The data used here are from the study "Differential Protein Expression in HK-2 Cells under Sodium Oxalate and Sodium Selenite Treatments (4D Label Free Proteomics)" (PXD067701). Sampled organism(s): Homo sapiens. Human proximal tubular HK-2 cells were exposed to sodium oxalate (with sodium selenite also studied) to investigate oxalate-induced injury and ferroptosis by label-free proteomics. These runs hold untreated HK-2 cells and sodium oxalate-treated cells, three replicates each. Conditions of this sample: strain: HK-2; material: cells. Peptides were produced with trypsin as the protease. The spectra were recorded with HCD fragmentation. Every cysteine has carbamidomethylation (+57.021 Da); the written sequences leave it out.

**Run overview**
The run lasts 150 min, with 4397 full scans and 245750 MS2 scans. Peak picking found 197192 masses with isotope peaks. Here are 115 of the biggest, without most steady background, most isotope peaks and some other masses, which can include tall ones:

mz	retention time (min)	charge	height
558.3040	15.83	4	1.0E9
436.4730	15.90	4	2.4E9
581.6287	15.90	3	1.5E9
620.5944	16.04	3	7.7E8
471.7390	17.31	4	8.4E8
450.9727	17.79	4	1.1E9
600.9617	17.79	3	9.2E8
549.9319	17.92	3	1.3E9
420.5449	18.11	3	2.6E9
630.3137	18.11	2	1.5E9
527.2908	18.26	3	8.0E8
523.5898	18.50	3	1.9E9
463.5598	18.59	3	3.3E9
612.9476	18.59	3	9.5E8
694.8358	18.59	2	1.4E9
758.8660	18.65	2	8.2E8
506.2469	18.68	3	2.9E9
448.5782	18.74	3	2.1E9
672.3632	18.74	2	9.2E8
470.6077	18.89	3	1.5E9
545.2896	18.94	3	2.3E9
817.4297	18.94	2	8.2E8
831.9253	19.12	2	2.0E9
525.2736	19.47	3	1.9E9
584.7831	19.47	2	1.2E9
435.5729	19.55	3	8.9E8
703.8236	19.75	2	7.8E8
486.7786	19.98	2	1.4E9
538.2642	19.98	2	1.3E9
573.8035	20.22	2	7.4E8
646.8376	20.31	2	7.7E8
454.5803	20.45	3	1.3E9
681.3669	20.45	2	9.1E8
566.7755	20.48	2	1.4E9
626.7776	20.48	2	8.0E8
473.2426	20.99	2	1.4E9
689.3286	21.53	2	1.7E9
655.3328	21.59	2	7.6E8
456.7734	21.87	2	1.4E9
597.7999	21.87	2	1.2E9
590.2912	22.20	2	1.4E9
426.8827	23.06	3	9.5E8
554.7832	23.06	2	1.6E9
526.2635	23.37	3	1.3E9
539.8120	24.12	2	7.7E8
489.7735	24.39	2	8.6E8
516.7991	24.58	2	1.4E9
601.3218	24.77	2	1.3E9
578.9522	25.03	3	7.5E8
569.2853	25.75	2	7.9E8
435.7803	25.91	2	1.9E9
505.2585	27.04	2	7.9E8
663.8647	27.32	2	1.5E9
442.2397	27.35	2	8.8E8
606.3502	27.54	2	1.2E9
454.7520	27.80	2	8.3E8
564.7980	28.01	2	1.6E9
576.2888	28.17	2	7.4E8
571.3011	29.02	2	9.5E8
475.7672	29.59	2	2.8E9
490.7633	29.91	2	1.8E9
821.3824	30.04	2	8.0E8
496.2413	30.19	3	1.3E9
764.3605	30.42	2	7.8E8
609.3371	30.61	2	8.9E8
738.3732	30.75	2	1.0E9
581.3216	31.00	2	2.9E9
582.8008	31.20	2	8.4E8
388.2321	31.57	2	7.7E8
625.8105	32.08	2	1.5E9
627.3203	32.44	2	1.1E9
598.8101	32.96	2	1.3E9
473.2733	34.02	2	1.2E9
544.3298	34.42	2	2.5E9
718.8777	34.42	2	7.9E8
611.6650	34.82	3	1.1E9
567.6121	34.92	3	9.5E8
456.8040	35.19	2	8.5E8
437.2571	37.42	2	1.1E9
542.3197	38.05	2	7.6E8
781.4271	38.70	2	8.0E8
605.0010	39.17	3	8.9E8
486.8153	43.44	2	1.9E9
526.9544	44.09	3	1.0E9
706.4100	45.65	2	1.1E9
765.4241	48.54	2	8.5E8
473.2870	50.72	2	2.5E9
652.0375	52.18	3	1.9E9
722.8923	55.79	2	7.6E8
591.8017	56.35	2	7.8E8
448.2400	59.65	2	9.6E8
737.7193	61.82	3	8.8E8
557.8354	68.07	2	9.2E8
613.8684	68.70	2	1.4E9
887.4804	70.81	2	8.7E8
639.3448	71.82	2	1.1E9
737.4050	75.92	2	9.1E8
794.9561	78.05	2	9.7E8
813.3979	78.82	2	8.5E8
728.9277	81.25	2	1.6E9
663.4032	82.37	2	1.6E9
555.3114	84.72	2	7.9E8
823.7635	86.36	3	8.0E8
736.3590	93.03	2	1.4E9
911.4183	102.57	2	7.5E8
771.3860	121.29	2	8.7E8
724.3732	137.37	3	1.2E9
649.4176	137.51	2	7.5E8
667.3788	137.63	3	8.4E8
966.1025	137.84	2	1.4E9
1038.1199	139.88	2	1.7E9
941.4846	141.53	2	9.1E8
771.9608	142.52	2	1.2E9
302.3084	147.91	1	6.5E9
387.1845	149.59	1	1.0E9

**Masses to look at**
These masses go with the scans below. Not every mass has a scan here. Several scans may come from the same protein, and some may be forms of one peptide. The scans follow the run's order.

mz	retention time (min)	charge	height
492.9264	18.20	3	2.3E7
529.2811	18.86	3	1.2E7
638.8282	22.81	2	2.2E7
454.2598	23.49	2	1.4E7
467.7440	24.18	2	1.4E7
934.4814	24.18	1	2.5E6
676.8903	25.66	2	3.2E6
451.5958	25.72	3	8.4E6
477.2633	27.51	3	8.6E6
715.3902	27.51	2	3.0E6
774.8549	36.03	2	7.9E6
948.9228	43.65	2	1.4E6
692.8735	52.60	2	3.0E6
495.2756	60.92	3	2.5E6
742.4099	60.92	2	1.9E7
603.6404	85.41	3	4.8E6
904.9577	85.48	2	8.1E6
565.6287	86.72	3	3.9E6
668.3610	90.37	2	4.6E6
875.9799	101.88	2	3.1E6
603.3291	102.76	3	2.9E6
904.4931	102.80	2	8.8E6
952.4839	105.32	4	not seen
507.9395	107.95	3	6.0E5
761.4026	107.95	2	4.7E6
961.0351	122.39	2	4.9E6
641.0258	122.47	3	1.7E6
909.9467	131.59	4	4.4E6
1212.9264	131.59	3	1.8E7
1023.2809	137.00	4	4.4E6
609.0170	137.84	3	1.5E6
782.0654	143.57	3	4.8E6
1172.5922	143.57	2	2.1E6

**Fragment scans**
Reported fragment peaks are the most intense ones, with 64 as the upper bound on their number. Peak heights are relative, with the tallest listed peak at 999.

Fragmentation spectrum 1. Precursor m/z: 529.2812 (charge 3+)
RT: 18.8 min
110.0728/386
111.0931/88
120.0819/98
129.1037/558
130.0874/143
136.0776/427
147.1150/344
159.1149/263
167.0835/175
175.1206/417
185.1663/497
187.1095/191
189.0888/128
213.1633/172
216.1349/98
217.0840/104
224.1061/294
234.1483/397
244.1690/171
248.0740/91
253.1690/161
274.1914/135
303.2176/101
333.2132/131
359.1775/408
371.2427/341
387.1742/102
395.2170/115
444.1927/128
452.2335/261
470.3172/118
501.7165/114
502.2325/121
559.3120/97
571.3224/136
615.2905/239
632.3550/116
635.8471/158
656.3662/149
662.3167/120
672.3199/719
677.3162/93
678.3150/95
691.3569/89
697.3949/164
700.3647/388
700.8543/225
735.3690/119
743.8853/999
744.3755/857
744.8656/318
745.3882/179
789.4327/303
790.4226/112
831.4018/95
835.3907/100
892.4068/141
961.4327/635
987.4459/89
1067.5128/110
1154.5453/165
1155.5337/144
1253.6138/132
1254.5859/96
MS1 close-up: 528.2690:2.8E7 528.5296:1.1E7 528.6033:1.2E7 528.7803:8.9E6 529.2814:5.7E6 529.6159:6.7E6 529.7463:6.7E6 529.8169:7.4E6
Proposed sequence: VSEELDRTPPEVSK - 99%
Protein: Splicing factor 3B subunit 3 (SF3B3, Q15393)
Fragment assignments: y1-H2O at 129.10, y1-NH3 at 130.09, y1 at 147.12, a2 at 159.11, b2 at 187.11, y2-H2O at 216.13, y2 at 234.15, y3 at 333.21, y5 at 559.31, y10 2+ at 571.32, y11 2+ at 635.85, y6 at 656.37, y12-H2O 2+ at 691.36, y12 2+ at 700.36, y13-NH3 2+ at 735.37, y13 2+ at 743.89, b11 at 1253.61

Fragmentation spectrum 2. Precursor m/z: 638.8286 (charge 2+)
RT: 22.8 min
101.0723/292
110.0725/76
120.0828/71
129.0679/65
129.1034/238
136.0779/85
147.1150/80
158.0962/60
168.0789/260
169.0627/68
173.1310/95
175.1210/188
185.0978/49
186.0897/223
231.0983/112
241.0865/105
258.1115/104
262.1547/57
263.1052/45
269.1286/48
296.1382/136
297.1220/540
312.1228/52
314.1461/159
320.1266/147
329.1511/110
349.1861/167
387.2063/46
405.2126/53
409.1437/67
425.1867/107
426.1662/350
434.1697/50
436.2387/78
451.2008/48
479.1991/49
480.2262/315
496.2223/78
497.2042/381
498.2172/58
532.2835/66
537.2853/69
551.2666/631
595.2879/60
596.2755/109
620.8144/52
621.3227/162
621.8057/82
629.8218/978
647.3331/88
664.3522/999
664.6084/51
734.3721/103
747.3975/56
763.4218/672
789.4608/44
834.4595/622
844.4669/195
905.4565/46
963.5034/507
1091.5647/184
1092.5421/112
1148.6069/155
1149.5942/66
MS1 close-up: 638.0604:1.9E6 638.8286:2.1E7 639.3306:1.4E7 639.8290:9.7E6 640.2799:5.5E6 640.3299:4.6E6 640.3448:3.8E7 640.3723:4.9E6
Proposed sequence: QGQEAVLAMSSR - 99%
Protein: Splicing factor 3B subunit 3 (SF3B3, Q15393)
Fragment assignments: a1 at 101.07, a2 at 158.10, b2-H2O at 168.08, b2-NH3 at 169.06, y1 at 175.12, b2 at 186.09, internal QE at 258.11, y2 at 262.15, b3-H2O at 296.14, b3-NH3 at 297.12, b3 at 314.15, internal QEA at 329.15, y3 at 349.19, b4-H2O at 425.19, b4-NH3 at 426.17, y4 at 480.23, b5-H2O at 496.22, b5-NH3 at 497.20, y10-H2O 2+ at 537.29, y5 at 551.27, b6-H2O at 595.29, b6-NH3 at 596.28, precursor-H2O 2+ at 629.82, y6 at 664.35, y7 at 763.42, y8 at 834.46, y9 at 963.50, y10 at 1091.56

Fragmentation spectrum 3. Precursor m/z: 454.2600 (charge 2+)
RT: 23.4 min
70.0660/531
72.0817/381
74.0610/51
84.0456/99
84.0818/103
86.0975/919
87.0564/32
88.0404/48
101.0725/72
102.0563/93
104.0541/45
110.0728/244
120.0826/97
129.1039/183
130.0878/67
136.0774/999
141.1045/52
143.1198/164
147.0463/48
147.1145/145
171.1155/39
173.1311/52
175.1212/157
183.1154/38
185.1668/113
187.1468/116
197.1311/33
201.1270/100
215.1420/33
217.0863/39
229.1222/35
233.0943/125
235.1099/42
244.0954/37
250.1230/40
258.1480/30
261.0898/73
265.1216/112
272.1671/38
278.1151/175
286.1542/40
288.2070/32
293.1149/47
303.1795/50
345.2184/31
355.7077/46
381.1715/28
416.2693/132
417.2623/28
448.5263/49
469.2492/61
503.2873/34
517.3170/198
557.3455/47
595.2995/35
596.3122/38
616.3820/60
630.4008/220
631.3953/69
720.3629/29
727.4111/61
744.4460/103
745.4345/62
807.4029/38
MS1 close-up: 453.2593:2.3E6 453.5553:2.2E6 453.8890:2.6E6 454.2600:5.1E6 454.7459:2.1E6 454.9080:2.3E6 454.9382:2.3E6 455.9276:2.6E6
Proposed sequence: YNLTLQR - 99%
Protein: Splicing factor 3B subunit 3 (SF3B3, Q15393)
Fragment assignments: immonium T at 74.06, immonium Q-NH3 at 84.05, immonium L/I at 86.10, immonium N at 87.06, immonium Q at 101.07, immonium Y at 136.08, y1 at 175.12, internal LT-CO at 187.15, internal LT-H2O at 197.13, internal LT at 215.14, a2 at 250.12, b2-NH3 at 261.09, b2 at 278.12, y2-NH3 at 286.15, y2 at 303.18, y3 at 416.27, y4 at 517.32, y5 at 630.40, y6-NH3 at 727.41, y6 at 744.45

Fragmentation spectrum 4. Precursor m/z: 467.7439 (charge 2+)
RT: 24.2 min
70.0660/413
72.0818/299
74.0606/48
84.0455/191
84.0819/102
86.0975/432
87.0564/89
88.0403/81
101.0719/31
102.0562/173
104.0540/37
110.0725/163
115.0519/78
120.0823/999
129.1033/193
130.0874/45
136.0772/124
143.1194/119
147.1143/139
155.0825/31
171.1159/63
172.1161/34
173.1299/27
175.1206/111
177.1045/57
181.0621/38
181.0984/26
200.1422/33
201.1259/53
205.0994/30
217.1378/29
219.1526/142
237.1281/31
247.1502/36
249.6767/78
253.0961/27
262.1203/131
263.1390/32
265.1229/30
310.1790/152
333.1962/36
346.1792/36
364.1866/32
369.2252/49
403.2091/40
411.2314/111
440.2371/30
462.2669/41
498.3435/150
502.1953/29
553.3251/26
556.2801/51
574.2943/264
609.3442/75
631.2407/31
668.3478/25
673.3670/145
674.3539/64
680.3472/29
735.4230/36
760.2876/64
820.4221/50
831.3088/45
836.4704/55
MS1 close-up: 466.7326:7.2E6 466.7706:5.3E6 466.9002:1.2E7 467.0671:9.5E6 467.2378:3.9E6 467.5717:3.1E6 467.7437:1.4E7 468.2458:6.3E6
Proposed sequence: GGFVYTYK - 99%
Protein: Splicing factor 3B subunit 3 (SF3B3, Q15393)
Fragment assignments: immonium V at 72.08, immonium T at 74.06, immonium K-NH3 at 84.08, a2 at 87.06, b2 at 115.05, immonium F at 120.08, y1-H2O at 129.10, y1-NH3 at 130.09, immonium Y at 136.08, y1 at 147.11, internal GF-CO at 177.10, internal GF at 205.10, internal YT-CO at 237.13, b3 at 262.12, internal YT at 265.12, y2 at 310.18, y3 at 411.23, y4-H2O at 556.28, y4 at 574.29, y5 at 673.37, y6 at 820.42

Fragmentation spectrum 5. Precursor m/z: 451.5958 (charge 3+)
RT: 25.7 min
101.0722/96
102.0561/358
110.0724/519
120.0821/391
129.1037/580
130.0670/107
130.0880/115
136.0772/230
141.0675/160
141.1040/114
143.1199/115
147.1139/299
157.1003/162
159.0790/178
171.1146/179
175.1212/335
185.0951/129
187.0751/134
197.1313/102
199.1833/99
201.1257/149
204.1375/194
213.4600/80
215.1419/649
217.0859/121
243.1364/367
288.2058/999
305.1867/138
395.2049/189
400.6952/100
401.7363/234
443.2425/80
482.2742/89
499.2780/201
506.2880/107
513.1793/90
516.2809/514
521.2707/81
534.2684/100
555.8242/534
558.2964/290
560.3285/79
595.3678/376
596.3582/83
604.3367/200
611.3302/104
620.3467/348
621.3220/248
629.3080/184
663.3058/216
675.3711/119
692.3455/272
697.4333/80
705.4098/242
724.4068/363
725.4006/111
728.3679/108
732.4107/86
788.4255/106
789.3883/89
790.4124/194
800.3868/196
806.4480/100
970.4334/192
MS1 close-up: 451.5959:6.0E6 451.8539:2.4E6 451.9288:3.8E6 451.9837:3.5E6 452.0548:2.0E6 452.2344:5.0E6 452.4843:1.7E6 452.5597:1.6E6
Proposed sequence: LELLRPDPNTGK - 99%
Protein: Splicing factor 3B subunit 3 (SF3B3, Q15393)
Fragment assignments: immonium E at 102.06, y1-H2O at 129.10, y1-NH3 at 130.09, y1 at 147.11, y2 at 204.14, a2 at 215.14, b2 at 243.14, y3 at 305.19, y9 2+ at 499.28, y5 at 516.28, y10 2+ at 555.82, y11-H2O 2+ at 611.33, y11 2+ at 620.35, y7 at 728.37

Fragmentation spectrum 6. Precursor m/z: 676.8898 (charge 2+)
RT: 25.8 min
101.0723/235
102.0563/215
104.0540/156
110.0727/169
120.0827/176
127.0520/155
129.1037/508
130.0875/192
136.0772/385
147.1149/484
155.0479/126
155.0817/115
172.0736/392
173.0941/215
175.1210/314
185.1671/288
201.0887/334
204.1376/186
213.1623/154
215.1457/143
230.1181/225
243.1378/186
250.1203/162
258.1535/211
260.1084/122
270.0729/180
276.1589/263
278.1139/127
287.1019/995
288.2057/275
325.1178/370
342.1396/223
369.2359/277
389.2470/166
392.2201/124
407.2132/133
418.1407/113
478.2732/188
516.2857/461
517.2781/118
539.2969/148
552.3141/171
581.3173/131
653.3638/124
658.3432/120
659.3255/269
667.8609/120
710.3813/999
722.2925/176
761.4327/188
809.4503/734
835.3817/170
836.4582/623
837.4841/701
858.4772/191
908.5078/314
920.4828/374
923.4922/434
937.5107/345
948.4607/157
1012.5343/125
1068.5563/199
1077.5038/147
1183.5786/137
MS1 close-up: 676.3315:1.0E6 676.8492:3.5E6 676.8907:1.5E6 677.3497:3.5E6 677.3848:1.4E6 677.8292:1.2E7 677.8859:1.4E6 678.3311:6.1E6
The same neutral mass as scan 5, at another charge and at about the same time. Recurring here: scan 5's b2, y1, y2 and y5.
Proposed sequence: LELLRPDPNTGK - 65%
Protein: Splicing factor 3B subunit 3 (SF3B3, Q15393), if the peptide is right
Fragment assignments: immonium E at 102.06, y1-H2O at 129.10, y1-NH3 at 130.09, y1 at 147.11, y2 at 204.14, b2 at 243.14, y5 at 516.29

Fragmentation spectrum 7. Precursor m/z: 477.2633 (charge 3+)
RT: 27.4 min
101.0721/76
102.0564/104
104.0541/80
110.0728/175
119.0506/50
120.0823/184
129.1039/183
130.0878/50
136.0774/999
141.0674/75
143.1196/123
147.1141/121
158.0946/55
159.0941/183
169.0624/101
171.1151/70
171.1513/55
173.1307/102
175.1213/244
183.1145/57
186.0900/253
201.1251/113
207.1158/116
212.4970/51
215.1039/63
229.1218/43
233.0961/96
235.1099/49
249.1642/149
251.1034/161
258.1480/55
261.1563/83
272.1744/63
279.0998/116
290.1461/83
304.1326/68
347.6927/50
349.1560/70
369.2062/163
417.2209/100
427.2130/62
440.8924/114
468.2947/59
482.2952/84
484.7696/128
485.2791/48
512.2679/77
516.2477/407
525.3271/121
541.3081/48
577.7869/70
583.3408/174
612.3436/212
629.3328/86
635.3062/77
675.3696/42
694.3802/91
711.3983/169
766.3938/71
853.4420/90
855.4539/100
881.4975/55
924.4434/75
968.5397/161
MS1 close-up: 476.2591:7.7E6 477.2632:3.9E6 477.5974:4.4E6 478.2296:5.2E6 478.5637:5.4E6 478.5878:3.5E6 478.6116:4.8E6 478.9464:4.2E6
Proposed sequence: ANYISGIQTIGHR - 99%
Protein: Splicing factor 3B subunit 3 (SF3B3, Q15393)
Fragment assignments: immonium Q at 101.07, immonium H at 110.07, immonium Y at 136.08, a2 at 158.09, b2-NH3 at 169.06, y1 at 175.12, b2 at 186.09, internal ISG at 258.15, y6-NH3 2+ at 347.69, b3 at 349.16, y3 at 369.21, y4 at 482.30, y9 2+ at 484.77, y10 2+ at 541.31, y5 at 583.34, y6-NH3 at 694.38, y6 at 711.40, y8 at 881.50, y9 at 968.54

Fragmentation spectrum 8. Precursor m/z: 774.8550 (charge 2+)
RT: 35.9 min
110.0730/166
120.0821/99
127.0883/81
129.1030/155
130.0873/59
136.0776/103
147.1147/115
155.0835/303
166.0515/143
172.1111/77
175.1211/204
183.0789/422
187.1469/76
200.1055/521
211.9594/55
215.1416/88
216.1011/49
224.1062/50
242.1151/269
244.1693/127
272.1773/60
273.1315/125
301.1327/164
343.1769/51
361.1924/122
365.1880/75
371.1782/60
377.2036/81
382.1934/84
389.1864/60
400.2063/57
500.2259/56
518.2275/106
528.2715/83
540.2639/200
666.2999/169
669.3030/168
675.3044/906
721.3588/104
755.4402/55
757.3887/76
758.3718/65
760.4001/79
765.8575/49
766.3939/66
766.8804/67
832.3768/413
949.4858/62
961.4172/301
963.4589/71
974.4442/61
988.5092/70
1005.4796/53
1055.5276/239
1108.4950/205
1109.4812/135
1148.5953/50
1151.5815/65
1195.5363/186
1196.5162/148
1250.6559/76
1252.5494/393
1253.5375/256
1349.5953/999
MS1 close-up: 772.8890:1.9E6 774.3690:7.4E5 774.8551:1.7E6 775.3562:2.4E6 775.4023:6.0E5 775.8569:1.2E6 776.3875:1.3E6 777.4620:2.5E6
Proposed sequence: AQPGSFEYEYAMR - 99%
Protein: Non-POU domain-containing octamer-binding protein (NONO, Q15233)
Fragment assignments: immonium F at 120.08, internal PG-CO at 127.09, immonium Y at 136.08, internal PG at 155.08, a2 at 172.11, y1 at 175.12, b2-NH3 at 183.08, b2 at 200.11, internal PGS-H2O at 224.11, internal PGS at 242.12, y3 at 377.20, internal PGSF at 389.19, internal PGSFE at 518.23, y4 at 540.26, y11-H2O 2+ at 666.30, y5 at 669.30, y11 2+ at 675.30, precursor-H2O 2+ at 765.86, y6 at 832.38, y7 at 961.42, y8 at 1108.50, y9 at 1195.54, y10 at 1252.55, y11 at 1349.60

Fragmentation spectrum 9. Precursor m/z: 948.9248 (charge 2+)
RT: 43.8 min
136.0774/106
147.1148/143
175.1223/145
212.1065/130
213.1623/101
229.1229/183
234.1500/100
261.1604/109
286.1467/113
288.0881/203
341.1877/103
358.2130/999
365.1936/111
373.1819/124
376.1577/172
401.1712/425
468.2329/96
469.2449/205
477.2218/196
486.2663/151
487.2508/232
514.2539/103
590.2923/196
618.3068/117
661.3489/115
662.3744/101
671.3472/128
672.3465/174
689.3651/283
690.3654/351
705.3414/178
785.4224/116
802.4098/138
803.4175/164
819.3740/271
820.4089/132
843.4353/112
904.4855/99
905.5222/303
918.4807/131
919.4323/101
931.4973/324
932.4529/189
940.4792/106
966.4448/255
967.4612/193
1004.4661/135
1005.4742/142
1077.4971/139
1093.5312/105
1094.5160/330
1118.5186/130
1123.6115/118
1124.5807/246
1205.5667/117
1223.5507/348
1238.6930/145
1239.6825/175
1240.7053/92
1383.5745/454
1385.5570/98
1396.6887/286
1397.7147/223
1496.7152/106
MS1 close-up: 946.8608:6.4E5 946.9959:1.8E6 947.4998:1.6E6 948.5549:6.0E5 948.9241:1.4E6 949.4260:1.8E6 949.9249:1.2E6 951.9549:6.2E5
Proposed sequence: IDGDLCEQFNSMEPNK - 99%
Protein: Splicing factor 3B subunit 3 (SF3B3, Q15393)
Fragment assignments: y1 at 147.11, b2 at 229.12, y2 at 261.16, b3 at 286.15, internal DGD at 288.09, y3-NH3 at 341.19, y3 at 358.21, b4 at 401.17, y4-H2O at 469.24, y4 at 487.25, b5 at 514.25, y5 at 618.31, y6 at 705.34, y7 at 819.37, y8 at 966.44, y9 at 1094.52, y10 at 1223.55, y11 at 1383.57

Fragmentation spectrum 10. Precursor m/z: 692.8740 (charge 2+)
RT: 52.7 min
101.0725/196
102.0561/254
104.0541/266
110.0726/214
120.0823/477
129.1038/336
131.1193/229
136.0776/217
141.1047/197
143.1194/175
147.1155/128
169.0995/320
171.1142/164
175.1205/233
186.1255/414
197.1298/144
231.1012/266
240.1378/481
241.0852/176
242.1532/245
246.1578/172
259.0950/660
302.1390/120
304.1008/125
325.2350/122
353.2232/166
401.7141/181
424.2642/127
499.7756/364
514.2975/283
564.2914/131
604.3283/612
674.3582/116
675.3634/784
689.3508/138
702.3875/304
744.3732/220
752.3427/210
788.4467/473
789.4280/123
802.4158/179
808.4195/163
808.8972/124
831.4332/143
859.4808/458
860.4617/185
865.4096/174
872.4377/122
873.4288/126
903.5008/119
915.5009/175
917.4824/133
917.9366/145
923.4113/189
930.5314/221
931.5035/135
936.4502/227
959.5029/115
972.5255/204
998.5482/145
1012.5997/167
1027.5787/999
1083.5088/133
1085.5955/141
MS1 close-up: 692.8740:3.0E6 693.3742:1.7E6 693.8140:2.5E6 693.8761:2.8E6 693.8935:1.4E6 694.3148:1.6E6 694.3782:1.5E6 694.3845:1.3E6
Proposed sequence: EEVPAAIAPFQGR - 99%
Protein: Splicing factor 3B subunit 3 (SF3B3, Q15393)
Fragment assignments: immonium Q at 101.07, a1 at 102.06, immonium F at 120.08, y1 at 175.12, a2 at 231.10, internal PAA at 240.14, b2-H2O at 241.09, b2 at 259.10, internal PAAI at 353.22, y10 2+ at 514.30, y5 at 604.33, y6 at 675.36, y7 at 788.45, y8 at 859.48, b9-H2O at 860.46, y9 at 930.53, y10 at 1027.58

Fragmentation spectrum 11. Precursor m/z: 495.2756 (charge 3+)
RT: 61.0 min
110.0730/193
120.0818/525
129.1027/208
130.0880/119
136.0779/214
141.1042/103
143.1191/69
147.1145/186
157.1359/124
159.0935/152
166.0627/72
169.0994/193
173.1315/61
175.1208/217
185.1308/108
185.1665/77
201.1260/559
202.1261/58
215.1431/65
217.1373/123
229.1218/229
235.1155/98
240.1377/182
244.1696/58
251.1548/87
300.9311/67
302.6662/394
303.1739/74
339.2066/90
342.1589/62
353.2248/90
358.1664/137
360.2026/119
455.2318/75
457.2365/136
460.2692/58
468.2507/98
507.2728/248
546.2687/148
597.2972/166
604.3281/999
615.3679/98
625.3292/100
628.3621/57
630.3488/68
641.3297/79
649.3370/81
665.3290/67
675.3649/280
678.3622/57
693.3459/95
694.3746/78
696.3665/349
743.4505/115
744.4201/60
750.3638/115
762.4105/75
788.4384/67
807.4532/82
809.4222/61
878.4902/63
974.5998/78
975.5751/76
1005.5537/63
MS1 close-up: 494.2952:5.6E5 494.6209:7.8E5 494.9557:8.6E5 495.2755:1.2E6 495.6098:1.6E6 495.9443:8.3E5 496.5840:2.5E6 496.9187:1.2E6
Compared with scan 10, this peptide measures about 99.07 Da heavier. The peaks in common include that scan's y1, y5, y6 and y7. Moved by the same mass: that scan's b2 to 358.17 (b3 here).
Proposed sequence: VEEVPAAIAPFQGR - 99%
Protein: Splicing factor 3B subunit 3 (SF3B3, Q15393)
Fragment assignments: immonium F at 120.08, internal PA-CO at 141.10, internal AI-CO at 157.14, internal PA at 169.10, y1 at 175.12, internal AI at 185.13, a2 at 201.13, b2 at 229.12, internal PAA at 240.14, y5 2+ at 302.67, internal VPAA at 339.21, internal PAAI at 353.22, b3 at 358.17, y3 at 360.20, b4 at 457.24, y4 at 507.27, y5 at 604.33, b6 at 625.33, y12 2+ at 628.36, y6 at 675.36, b7-H2O at 678.36, b7 at 696.37, y7 at 788.44

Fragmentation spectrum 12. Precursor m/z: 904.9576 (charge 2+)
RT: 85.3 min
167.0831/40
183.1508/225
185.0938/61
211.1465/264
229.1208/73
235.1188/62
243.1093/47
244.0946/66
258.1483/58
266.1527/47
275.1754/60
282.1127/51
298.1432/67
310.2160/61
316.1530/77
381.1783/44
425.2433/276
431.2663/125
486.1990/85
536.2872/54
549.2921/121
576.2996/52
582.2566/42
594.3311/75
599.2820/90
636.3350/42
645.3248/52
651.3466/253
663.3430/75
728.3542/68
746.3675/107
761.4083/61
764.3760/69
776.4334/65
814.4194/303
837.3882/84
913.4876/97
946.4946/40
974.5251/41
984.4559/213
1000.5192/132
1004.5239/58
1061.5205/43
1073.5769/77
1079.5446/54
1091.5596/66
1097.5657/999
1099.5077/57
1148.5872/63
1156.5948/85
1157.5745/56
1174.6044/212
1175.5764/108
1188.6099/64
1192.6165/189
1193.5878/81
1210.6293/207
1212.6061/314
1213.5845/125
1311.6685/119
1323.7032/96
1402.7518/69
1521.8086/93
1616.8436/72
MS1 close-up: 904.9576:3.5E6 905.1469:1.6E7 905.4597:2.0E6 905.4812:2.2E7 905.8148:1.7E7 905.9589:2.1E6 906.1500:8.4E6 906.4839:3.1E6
Proposed sequence: NENQLIIFADDTYPR - 90%
Protein: Splicing factor 3B subunit 3 (SF3B3, Q15393)
Fragment assignments: b2 at 244.09, b4 at 486.20, y4 at 536.29, b5-NH3 at 582.26, b5 at 599.28, y7 at 837.39, y8 at 984.46, y10-H2O at 1192.62, y10-NH3 at 1193.59, y10 at 1210.63, y11 at 1323.70
Probably mixed in: IDSIPHLNNSTPLVDPSVYGYGVQK (3+, m/z 905.15): b2 at 229.12, y2 at 275.18, b3 at 316.15, y4 at 431.27, y5 at 594.33, b7 at 776.43, y7 at 814.42, y8 at 913.49, y9 at 1000.52, b9 at 1004.52, b10 at 1091.56, y10 at 1097.57, y11 at 1212.61, y12 at 1311.67, b13 at 1402.75, y14 at 1521.81, b15 at 1616.84

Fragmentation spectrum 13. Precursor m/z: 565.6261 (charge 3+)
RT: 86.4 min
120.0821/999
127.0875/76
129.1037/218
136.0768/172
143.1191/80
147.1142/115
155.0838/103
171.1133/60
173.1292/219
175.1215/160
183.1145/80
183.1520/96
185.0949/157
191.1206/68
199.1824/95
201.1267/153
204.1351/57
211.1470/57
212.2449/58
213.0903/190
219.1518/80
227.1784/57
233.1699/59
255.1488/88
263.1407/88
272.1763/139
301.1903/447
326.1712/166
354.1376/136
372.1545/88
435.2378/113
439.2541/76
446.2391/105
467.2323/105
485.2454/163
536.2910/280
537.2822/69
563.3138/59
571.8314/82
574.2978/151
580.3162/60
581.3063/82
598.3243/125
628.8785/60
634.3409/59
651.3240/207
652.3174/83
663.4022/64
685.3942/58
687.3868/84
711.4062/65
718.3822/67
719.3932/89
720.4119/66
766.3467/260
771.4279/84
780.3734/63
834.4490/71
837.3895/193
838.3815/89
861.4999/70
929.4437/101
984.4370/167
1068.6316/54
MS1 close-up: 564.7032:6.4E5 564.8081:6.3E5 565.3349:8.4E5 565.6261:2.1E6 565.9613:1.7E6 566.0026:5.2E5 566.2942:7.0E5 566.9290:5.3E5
Compared with scan 12, the neutral mass is about 114.04 Da lighter. Recurring here: scan 12's y4, y7 and y8. Moved by the same mass: that scan's b4 to 372.15 (b3 here), b5 to 485.25 (b4 here).
Proposed sequence: ENQLIIFADDTYPR - 99%
Protein: Splicing factor 3B subunit 3 (SF3B3, Q15393)
Fragment assignments: immonium F at 120.08, immonium Y at 136.08, y1 at 175.12, y2-NH3 at 255.15, y2 at 272.18, b3-H2O at 354.14, b3 at 372.15, y3 at 435.24, b4-H2O at 467.23, b4 at 485.25, y4 at 536.29, b5-H2O at 580.32, b5-NH3 at 581.31, b5 at 598.32, y5 at 651.32, b6 at 711.41, y6 at 766.35, y7 at 837.39, y8 at 984.44

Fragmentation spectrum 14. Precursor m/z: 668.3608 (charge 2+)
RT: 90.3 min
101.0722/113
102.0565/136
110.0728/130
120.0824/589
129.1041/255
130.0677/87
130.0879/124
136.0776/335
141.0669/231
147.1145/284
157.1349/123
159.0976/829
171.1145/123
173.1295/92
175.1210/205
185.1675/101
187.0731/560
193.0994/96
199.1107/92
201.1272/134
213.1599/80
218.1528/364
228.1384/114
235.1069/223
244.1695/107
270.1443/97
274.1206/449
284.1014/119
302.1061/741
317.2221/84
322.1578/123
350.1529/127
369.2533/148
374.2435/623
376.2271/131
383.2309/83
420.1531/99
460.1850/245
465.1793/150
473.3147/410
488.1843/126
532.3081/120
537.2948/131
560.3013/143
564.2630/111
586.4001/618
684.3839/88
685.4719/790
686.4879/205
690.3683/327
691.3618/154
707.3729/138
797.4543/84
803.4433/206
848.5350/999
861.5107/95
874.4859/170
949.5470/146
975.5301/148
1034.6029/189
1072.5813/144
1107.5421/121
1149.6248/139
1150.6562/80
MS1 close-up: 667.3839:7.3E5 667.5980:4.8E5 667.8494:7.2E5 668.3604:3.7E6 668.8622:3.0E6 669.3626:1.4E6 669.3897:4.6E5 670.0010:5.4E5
Proposed sequence: GEDWYVLVGVAK - 99%
Protein: Splicing factor 3B subunit 3 (SF3B3, Q15393)
Fragment assignments: immonium E at 102.06, y1-H2O at 129.10, y1-NH3 at 130.09, immonium Y at 136.08, y1 at 147.11, b2 at 187.07, y2-NH3 at 201.13, y2 at 218.15, internal GVA at 228.14, y3 at 317.22, internal VLVG at 369.25, y4 at 374.24, internal YVL at 376.23, a4 at 460.19, internal DWY at 465.18, y5 at 473.31, b4 at 488.18, y6 at 586.40, y7 at 685.47, y8 at 848.54

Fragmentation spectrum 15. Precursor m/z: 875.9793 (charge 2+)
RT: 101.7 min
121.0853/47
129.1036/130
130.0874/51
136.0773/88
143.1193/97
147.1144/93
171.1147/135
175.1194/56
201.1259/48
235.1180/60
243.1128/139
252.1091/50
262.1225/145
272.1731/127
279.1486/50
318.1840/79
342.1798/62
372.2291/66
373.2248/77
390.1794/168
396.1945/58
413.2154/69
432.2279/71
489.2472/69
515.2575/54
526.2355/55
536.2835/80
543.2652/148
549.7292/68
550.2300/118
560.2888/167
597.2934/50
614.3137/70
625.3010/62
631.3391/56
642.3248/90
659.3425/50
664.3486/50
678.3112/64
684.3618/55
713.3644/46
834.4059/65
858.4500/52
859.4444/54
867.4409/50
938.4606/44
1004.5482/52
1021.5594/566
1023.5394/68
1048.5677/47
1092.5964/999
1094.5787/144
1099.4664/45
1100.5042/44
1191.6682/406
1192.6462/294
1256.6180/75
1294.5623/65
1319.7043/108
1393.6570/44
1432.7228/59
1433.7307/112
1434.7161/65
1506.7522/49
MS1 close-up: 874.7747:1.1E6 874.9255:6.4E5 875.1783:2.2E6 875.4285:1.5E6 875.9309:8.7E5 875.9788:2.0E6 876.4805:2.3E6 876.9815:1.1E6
Proposed sequence: AVFNQVAFPLQYTPR - 99%
Protein: Splicing factor 3B subunit 3 (SF3B3, Q15393)
Fragment assignments: immonium Y at 136.08, a2 at 143.12, b2 at 171.11, y1 at 175.12, internal NQ at 243.11, internal FN at 262.12, y2 at 272.17, b3 at 318.18, internal NQV at 342.18, y3 at 373.22, internal FNQ at 390.18, internal NQVA at 413.22, b4 at 432.23, internal VFNQ at 489.25, y4 at 536.28, b5-NH3 at 543.27, b5 at 560.29, b6-NH3 at 642.32, b6 at 659.34, y5 at 664.35, b7-NH3 at 713.36, b8-H2O at 859.44, precursor-NH3 2+ at 867.44, y8-NH3 at 1004.55, y8 at 1021.56, y9 at 1092.60, y10 at 1191.67, y11 at 1319.70

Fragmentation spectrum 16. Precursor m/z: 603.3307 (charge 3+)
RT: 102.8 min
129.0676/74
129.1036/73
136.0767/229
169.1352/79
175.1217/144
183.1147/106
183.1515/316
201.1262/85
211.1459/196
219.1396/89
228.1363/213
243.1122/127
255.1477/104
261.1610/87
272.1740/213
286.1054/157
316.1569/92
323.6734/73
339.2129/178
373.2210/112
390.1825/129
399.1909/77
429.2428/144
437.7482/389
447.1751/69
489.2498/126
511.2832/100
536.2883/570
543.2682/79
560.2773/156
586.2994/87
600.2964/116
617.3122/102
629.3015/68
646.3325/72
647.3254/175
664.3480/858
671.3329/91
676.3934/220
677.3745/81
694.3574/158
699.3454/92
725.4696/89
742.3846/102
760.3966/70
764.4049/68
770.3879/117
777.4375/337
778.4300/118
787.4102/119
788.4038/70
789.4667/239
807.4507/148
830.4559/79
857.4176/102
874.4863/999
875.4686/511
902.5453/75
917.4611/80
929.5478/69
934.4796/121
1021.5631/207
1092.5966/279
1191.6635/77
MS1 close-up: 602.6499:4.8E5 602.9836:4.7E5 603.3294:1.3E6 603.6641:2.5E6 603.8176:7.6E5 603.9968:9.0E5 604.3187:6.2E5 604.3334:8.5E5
Against scan 15, this peptide measures about 57.03 Da heavier. Shared peaks include scan 15's y1, y2, y3, y4, y5, y8, y9 and y10. Shifted by that mass: scan 15's b2 to 228.14 (b3 here), b4 to 489.25 (b5 here), b5 to 617.31 (b6 here).
Proposed sequence: GAVFNQVAFPLQYTPR - 99%
Protein: Splicing factor 3B subunit 3 (SF3B3, Q15393)
Fragment assignments: b2 at 129.07, immonium Y at 136.08, y1 at 175.12, internal PL-CO at 183.15, internal PL at 211.15, b3 at 228.14, internal NQ at 243.11, y2-NH3 at 255.15, y2 at 272.17, y5-H2O 2+ at 323.67, y3 at 373.22, internal FNQ at 390.18, y7 2+ at 437.75, b5 at 489.25, y8 2+ at 511.28, y4 at 536.29, b6 at 617.31, y5-H2O at 646.33, y5-NH3 at 647.33, y5 at 664.35, b7-NH3 at 699.35, y6-NH3 at 760.40, b8-NH3 at 770.39, y6 at 777.44, b8 at 787.41, y7 at 874.49, b9-NH3 at 917.46, b9 at 934.48, y8 at 1021.56, y9 at 1092.60, y10 at 1191.66

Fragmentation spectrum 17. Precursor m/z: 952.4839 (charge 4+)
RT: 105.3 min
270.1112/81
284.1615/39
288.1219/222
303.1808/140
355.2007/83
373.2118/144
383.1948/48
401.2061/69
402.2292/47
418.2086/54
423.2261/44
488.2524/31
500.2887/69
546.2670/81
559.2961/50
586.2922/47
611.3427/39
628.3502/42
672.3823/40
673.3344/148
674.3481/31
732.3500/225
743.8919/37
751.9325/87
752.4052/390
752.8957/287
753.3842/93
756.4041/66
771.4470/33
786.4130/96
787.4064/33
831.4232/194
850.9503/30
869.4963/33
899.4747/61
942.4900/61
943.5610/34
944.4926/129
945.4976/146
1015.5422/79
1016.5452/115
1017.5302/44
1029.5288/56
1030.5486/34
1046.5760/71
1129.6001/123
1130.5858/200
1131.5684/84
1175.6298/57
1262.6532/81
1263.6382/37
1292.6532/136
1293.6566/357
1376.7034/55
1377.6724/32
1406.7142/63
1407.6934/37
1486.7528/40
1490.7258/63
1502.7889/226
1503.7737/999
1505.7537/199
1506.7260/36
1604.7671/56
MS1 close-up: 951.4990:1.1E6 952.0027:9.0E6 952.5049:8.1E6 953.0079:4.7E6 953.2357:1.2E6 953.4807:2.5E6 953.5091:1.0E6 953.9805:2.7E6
Proposed sequence: FESVSHLISYHMDNHLPIISAGSELCLQQPVER - 60%
Protein: SHC-transforming protein 1 (SHC1, P29353), if the peptide is right
Fragment assignments: y4 at 500.29, y5 at 628.35, y6 at 756.40, y7 at 869.50, y8 at 1029.53, y13 at 1486.75

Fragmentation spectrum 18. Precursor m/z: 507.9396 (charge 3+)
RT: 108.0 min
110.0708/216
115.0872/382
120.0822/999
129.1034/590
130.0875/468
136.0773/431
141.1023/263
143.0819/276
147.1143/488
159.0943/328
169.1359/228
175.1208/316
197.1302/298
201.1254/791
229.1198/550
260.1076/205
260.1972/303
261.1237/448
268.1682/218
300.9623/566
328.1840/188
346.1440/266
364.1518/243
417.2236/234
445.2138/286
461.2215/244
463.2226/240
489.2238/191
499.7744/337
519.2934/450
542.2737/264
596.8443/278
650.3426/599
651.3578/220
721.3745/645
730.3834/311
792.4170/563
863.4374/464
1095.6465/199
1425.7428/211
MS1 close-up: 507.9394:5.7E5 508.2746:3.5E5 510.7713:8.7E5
Proposed sequence: FDTVPVAAAMCVLK - 99%
Protein: Splicing factor 3B subunit 3 (SF3B3, Q15393)
Fragment assignments: internal AA-CO at 115.09, immonium F at 120.08, y1-H2O at 129.10, y1-NH3 at 130.09, internal AA at 143.08, y1 at 147.11, internal VP-CO at 169.14, internal VP at 197.13, internal TV at 201.13, internal CV at 260.11, y2 at 260.20, internal PVA at 268.17, b3-H2O at 346.14, b3 at 364.15, b4-H2O at 445.21, b4 at 463.22, y4 at 519.29, b5-H2O at 542.27, y5 at 650.34, y6 at 721.37, b7 at 730.38, y7 at 792.42, y8 at 863.44

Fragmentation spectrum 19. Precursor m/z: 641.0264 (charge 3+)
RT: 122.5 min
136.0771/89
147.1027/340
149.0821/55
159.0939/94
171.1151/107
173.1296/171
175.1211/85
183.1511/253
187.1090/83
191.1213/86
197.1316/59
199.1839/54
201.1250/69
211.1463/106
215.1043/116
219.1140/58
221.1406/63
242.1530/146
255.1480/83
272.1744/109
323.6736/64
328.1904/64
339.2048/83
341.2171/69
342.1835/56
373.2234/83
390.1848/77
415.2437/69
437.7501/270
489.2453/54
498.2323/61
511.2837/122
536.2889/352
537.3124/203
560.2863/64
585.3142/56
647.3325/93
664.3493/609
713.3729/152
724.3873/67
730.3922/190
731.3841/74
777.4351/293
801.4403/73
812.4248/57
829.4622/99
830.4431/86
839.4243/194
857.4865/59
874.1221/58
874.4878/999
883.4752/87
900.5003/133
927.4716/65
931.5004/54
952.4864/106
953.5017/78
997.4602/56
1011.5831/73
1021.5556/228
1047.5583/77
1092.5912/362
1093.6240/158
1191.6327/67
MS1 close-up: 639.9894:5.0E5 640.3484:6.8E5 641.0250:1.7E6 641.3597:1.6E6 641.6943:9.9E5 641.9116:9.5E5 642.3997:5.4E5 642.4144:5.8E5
Against scan 16, this peptide measures about 113.09 Da heavier. The peaks in common include that scan's y4, y5, y6, y7, y7 2+, y8, y8 2+ and y9. Moved by the same mass: scan 16's b2 to 242.15 (b3 here), b3 to 341.22 (b4 here), b6 to 730.39 (b7 here), b8 to 900.50 (b9 here), b9 to 1047.56 (b10 here).
Proposed sequence: LGAVFNQVAFPLQYTPR - 99%
Protein: Splicing factor 3B subunit 3 (SF3B3, Q15393)
Fragment assignments: immonium Y at 136.08, b2 at 171.12, y1 at 175.12, internal PL-CO at 183.15, internal AF-CO at 191.12, internal PL at 211.15, internal AF at 219.11, b3 at 242.15, y2-NH3 at 255.15, y2 at 272.17, y5-H2O 2+ at 323.67, internal PLQ at 339.20, b4 at 341.22, internal NQV at 342.18, y3 at 373.22, y7 2+ at 437.75, y8 2+ at 511.28, y4 at 536.29, b6-NH3 at 585.31, y5-NH3 at 647.33, y5 at 664.35, b7-NH3 at 713.37, b7 at 730.39, y6 at 777.44, b8-NH3 at 812.42, b8 at 829.46, y7 at 874.49, b9-NH3 at 883.48, b9 at 900.50, y8 at 1021.56, b10 at 1047.56, y9 at 1092.59

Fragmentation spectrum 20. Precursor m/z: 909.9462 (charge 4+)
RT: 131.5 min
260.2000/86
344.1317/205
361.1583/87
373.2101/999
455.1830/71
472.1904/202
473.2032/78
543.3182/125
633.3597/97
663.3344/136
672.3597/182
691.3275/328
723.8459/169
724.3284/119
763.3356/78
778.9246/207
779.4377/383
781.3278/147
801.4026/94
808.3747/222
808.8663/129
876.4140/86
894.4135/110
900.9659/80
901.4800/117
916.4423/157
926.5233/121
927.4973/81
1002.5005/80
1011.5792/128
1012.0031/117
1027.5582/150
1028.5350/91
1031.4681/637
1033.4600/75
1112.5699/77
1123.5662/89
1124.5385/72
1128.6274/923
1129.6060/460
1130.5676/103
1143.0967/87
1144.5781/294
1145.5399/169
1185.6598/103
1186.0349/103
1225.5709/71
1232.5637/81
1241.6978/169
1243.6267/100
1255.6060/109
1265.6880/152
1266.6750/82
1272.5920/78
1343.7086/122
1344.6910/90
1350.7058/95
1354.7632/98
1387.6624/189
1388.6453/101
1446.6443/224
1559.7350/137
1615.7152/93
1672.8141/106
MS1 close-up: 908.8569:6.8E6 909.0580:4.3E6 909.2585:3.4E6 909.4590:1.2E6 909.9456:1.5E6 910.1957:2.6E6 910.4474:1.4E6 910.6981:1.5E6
Proposed sequence: CSEGSFLLTTFPRPVTVEPMDQLDDEEGLPEK - 90%
Protein: Non-POU domain-containing octamer-binding protein (NONO, Q15233)
Fragment assignments: internal PMD at 344.13, y3 at 373.21, internal PMDQ at 472.19, y5 at 543.32, y6 at 672.36, b7 at 781.33, y7 at 801.40, y14 2+ at 808.37, b8-H2O at 876.41, b8 at 894.41, y8 at 916.44, b18-H2O 2+ at 1002.50, y9 at 1031.47, y30 3+ at 1130.57, b11-H2O at 1225.57, y11-NH3 at 1255.61, y11 at 1272.59, y12 at 1387.66, y14 at 1615.72, b30-NH3 2+ at 1672.81

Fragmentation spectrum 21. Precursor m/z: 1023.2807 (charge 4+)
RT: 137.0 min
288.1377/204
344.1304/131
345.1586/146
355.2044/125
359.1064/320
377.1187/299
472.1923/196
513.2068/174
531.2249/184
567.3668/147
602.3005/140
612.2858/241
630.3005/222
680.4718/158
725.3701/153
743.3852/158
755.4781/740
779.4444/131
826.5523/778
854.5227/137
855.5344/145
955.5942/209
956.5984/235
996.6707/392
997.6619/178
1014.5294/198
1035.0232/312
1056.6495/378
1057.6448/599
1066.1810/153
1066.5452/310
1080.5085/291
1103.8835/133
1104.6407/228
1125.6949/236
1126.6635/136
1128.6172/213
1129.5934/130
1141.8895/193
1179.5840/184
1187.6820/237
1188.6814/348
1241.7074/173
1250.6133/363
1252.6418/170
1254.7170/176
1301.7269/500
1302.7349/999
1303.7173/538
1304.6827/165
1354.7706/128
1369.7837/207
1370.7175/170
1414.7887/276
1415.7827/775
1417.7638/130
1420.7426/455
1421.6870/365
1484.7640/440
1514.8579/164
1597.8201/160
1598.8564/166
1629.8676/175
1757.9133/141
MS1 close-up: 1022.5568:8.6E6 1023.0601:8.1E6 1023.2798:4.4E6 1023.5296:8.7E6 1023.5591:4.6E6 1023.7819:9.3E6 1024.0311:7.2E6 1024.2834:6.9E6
Relative to scan 20, the neutral mass is about 453.34 Da heavier. Moved by the same mass: scan 20's y3 to 826.55 (y7 here), y5 to 996.67 (y9 here), y6 to 1125.69 (y10 here), y7 to 1254.72 (y11 here), y8 to 1369.78 (y12 here).
Proposed sequence: CSEGSFLLTTFPRPVTVEPMDQLDDEEGLPEKLVIK - 60%
Protein: Non-POU domain-containing octamer-binding protein (NONO, Q15233), if the peptide is right
Fragment assignments: b3-H2O at 359.11, b3 at 377.12, y7 at 826.55, y9 at 996.67, y18 2+ at 1035.02, y10 at 1125.69, y11 at 1254.72, y12 at 1369.78, y13 at 1484.76, y28 2+ at 1598.86

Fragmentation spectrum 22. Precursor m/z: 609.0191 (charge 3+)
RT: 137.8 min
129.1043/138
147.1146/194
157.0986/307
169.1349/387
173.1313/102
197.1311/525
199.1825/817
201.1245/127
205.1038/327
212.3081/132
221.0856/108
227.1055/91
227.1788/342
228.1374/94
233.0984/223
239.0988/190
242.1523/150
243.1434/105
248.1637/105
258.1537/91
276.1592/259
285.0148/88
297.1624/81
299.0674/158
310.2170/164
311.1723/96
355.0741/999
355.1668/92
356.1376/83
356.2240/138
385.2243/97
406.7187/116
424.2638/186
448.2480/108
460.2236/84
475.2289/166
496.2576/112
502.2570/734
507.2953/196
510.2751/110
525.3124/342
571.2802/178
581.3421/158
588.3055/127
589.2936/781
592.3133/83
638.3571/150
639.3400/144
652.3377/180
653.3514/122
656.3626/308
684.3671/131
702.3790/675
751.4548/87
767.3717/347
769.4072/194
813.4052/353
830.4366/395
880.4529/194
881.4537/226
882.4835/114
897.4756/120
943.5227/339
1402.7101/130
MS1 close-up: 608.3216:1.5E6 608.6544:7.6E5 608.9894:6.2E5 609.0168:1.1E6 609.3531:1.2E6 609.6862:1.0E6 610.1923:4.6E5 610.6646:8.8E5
Proposed sequence: LLPVINTMLQLSPEEK - 99%
Protein: RanBP2-like and GRIP domain-containing protein 4 (RGPD4, Q7Z3J3) (or a close relative)
Fragment assignments: y1-H2O at 129.10, y1 at 147.11, a2 at 199.18, b2 at 227.18, y2 at 276.16, internal LPV at 310.22, y7-H2O 2+ at 406.72, internal PVIN at 424.26, y4 at 502.26, internal PVINT at 525.31, y5-H2O at 571.28, y10 2+ at 588.31, y5 at 589.29, y6-H2O at 684.37, y6 at 702.38, y7-NH3 at 813.41, y7 at 830.44, y8 at 943.52
Probably mixed in: TMLELLNQLDGFEATK (3+, m/z 608.32): b2 at 233.10, y2 at 248.16, y4 at 448.25, b4 at 475.23, y6 at 652.34, y7 at 767.37, y8 at 880.45

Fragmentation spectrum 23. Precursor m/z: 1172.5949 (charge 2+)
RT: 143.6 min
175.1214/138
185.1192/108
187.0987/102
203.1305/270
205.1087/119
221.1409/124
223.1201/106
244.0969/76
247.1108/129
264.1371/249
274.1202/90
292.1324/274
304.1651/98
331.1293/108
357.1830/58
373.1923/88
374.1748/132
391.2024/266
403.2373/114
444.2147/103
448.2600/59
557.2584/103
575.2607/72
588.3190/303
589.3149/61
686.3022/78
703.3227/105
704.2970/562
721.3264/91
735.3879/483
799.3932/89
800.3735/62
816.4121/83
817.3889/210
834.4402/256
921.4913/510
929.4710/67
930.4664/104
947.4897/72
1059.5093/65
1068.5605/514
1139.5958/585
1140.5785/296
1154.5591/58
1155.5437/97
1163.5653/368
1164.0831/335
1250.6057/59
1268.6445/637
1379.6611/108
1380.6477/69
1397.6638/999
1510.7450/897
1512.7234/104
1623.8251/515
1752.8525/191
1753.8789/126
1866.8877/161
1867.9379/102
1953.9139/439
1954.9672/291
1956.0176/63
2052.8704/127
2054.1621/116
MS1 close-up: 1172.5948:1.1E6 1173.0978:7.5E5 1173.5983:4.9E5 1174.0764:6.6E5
Proposed sequence: QYVSNELLEEAFSVFGQVER - 99%
Protein: Non-POU domain-containing octamer-binding protein (NONO, Q15233)
Fragment assignments: y1 at 175.12, internal NE at 244.10, a2 at 264.14, b2-H2O at 274.12, b2 at 292.13, y2 at 304.17, internal SNE at 331.13, internal NEL at 357.18, b3-H2O at 373.19, b3-NH3 at 374.17, b3 at 391.20, y3 at 403.24, internal SNEL at 444.21, b5-NH3 at 575.26, y5 at 588.32, b6-H2O at 703.32, b6-NH3 at 704.30, b6 at 721.33, y6 at 735.39, b7-H2O at 816.41, b7-NH3 at 817.39, y7 at 834.44, y8 at 921.49, b8-H2O at 929.47, b8-NH3 at 930.47, b8 at 947.49, b9-NH3 at 1059.51, y9 at 1068.56, y10 at 1139.60, precursor-H2O 2+ at 1163.57, precursor-NH3 2+ at 1164.08, y11-H2O at 1250.61, y11 at 1268.64, y12-H2O at 1379.66, y12-NH3 at 1380.65, y12 at 1397.66, y13 at 1510.75, y14 at 1623.83

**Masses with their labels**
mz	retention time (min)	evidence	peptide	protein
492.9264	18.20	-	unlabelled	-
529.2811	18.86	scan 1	VSEELDRTPPEVSK	SF3B3
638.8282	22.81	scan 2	QGQEAVLAMSSR	SF3B3
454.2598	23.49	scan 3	YNLTLQR	SF3B3
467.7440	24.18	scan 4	GGFVYTYK	SF3B3
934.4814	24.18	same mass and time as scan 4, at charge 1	GGFVYTYK	SF3B3
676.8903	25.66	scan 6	LELLRPDPNTGK (uncertain)	SF3B3, if the peptide is right
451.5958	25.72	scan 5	LELLRPDPNTGK	SF3B3
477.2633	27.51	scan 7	ANYISGIQTIGHR	SF3B3
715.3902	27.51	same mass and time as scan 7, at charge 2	ANYISGIQTIGHR	SF3B3
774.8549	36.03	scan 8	AQPGSFEYEYAMR	NONO
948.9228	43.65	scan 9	IDGDLCEQFNSMEPNK	SF3B3
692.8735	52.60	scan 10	EEVPAAIAPFQGR	SF3B3
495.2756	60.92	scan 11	VEEVPAAIAPFQGR	SF3B3
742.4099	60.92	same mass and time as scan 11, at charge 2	VEEVPAAIAPFQGR	SF3B3
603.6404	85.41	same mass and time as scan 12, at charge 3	NENQLIIFADDTYPR	SF3B3
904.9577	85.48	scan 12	NENQLIIFADDTYPR	SF3B3
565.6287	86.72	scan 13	ENQLIIFADDTYPR	SF3B3
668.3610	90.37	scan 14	GEDWYVLVGVAK	SF3B3
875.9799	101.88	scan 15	AVFNQVAFPLQYTPR	SF3B3
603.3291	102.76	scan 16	GAVFNQVAFPLQYTPR	SF3B3
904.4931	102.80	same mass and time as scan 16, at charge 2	GAVFNQVAFPLQYTPR	SF3B3
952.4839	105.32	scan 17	FESVSHLISYHMDNHLPIISAGSELCLQQPVER (uncertain)	SHC1, if the peptide is right
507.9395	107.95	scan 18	FDTVPVAAAMCVLK	SF3B3
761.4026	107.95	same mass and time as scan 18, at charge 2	FDTVPVAAAMCVLK	SF3B3
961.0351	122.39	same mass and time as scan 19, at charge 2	LGAVFNQVAFPLQYTPR	SF3B3
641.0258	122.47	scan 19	LGAVFNQVAFPLQYTPR	SF3B3
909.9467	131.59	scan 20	CSEGSFLLTTFPRPVTVEPMDQLDDEEGLPEK	NONO
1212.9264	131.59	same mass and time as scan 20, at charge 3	CSEGSFLLTTFPRPVTVEPMDQLDDEEGLPEK	NONO
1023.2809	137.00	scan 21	CSEGSFLLTTFPRPVTVEPMDQLDDEEGLPEKLVIK (uncertain)	NONO, if the peptide is right
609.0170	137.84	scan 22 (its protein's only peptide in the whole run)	LLPVINTMLQLSPEEK	RGPD4 (or a close relative) (rests on one peptide)
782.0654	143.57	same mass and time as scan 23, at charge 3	QYVSNELLEEAFSVFGQVER	NONO
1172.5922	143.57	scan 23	QYVSNELLEEAFSVFGQVER	NONO

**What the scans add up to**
- Scans 1, 2, 3, 4, 5, 7, 9, 10, 11, 12, 13, 14, 15, 16, 18 and 19: 16 peptides of Splicing factor 3B subunit 3 (SF3B3, Q15393). These scans cover residues 4-10, 38-49, 330-343, 707-718, 770-786, 900-911, 922-929, 945-958, 987-999, 1017-1031, 1174-1189 and 1193-1206 of its 1217 residues. Scan 6 may belong here too.
- Scans 8, 20 and 23: 3 peptides of Non-POU domain-containing octamer-binding protein (NONO, Q15233). These scans cover residues 157-176, 208-239 and 258-270 of its 471 residues. Scan 21 may belong here too.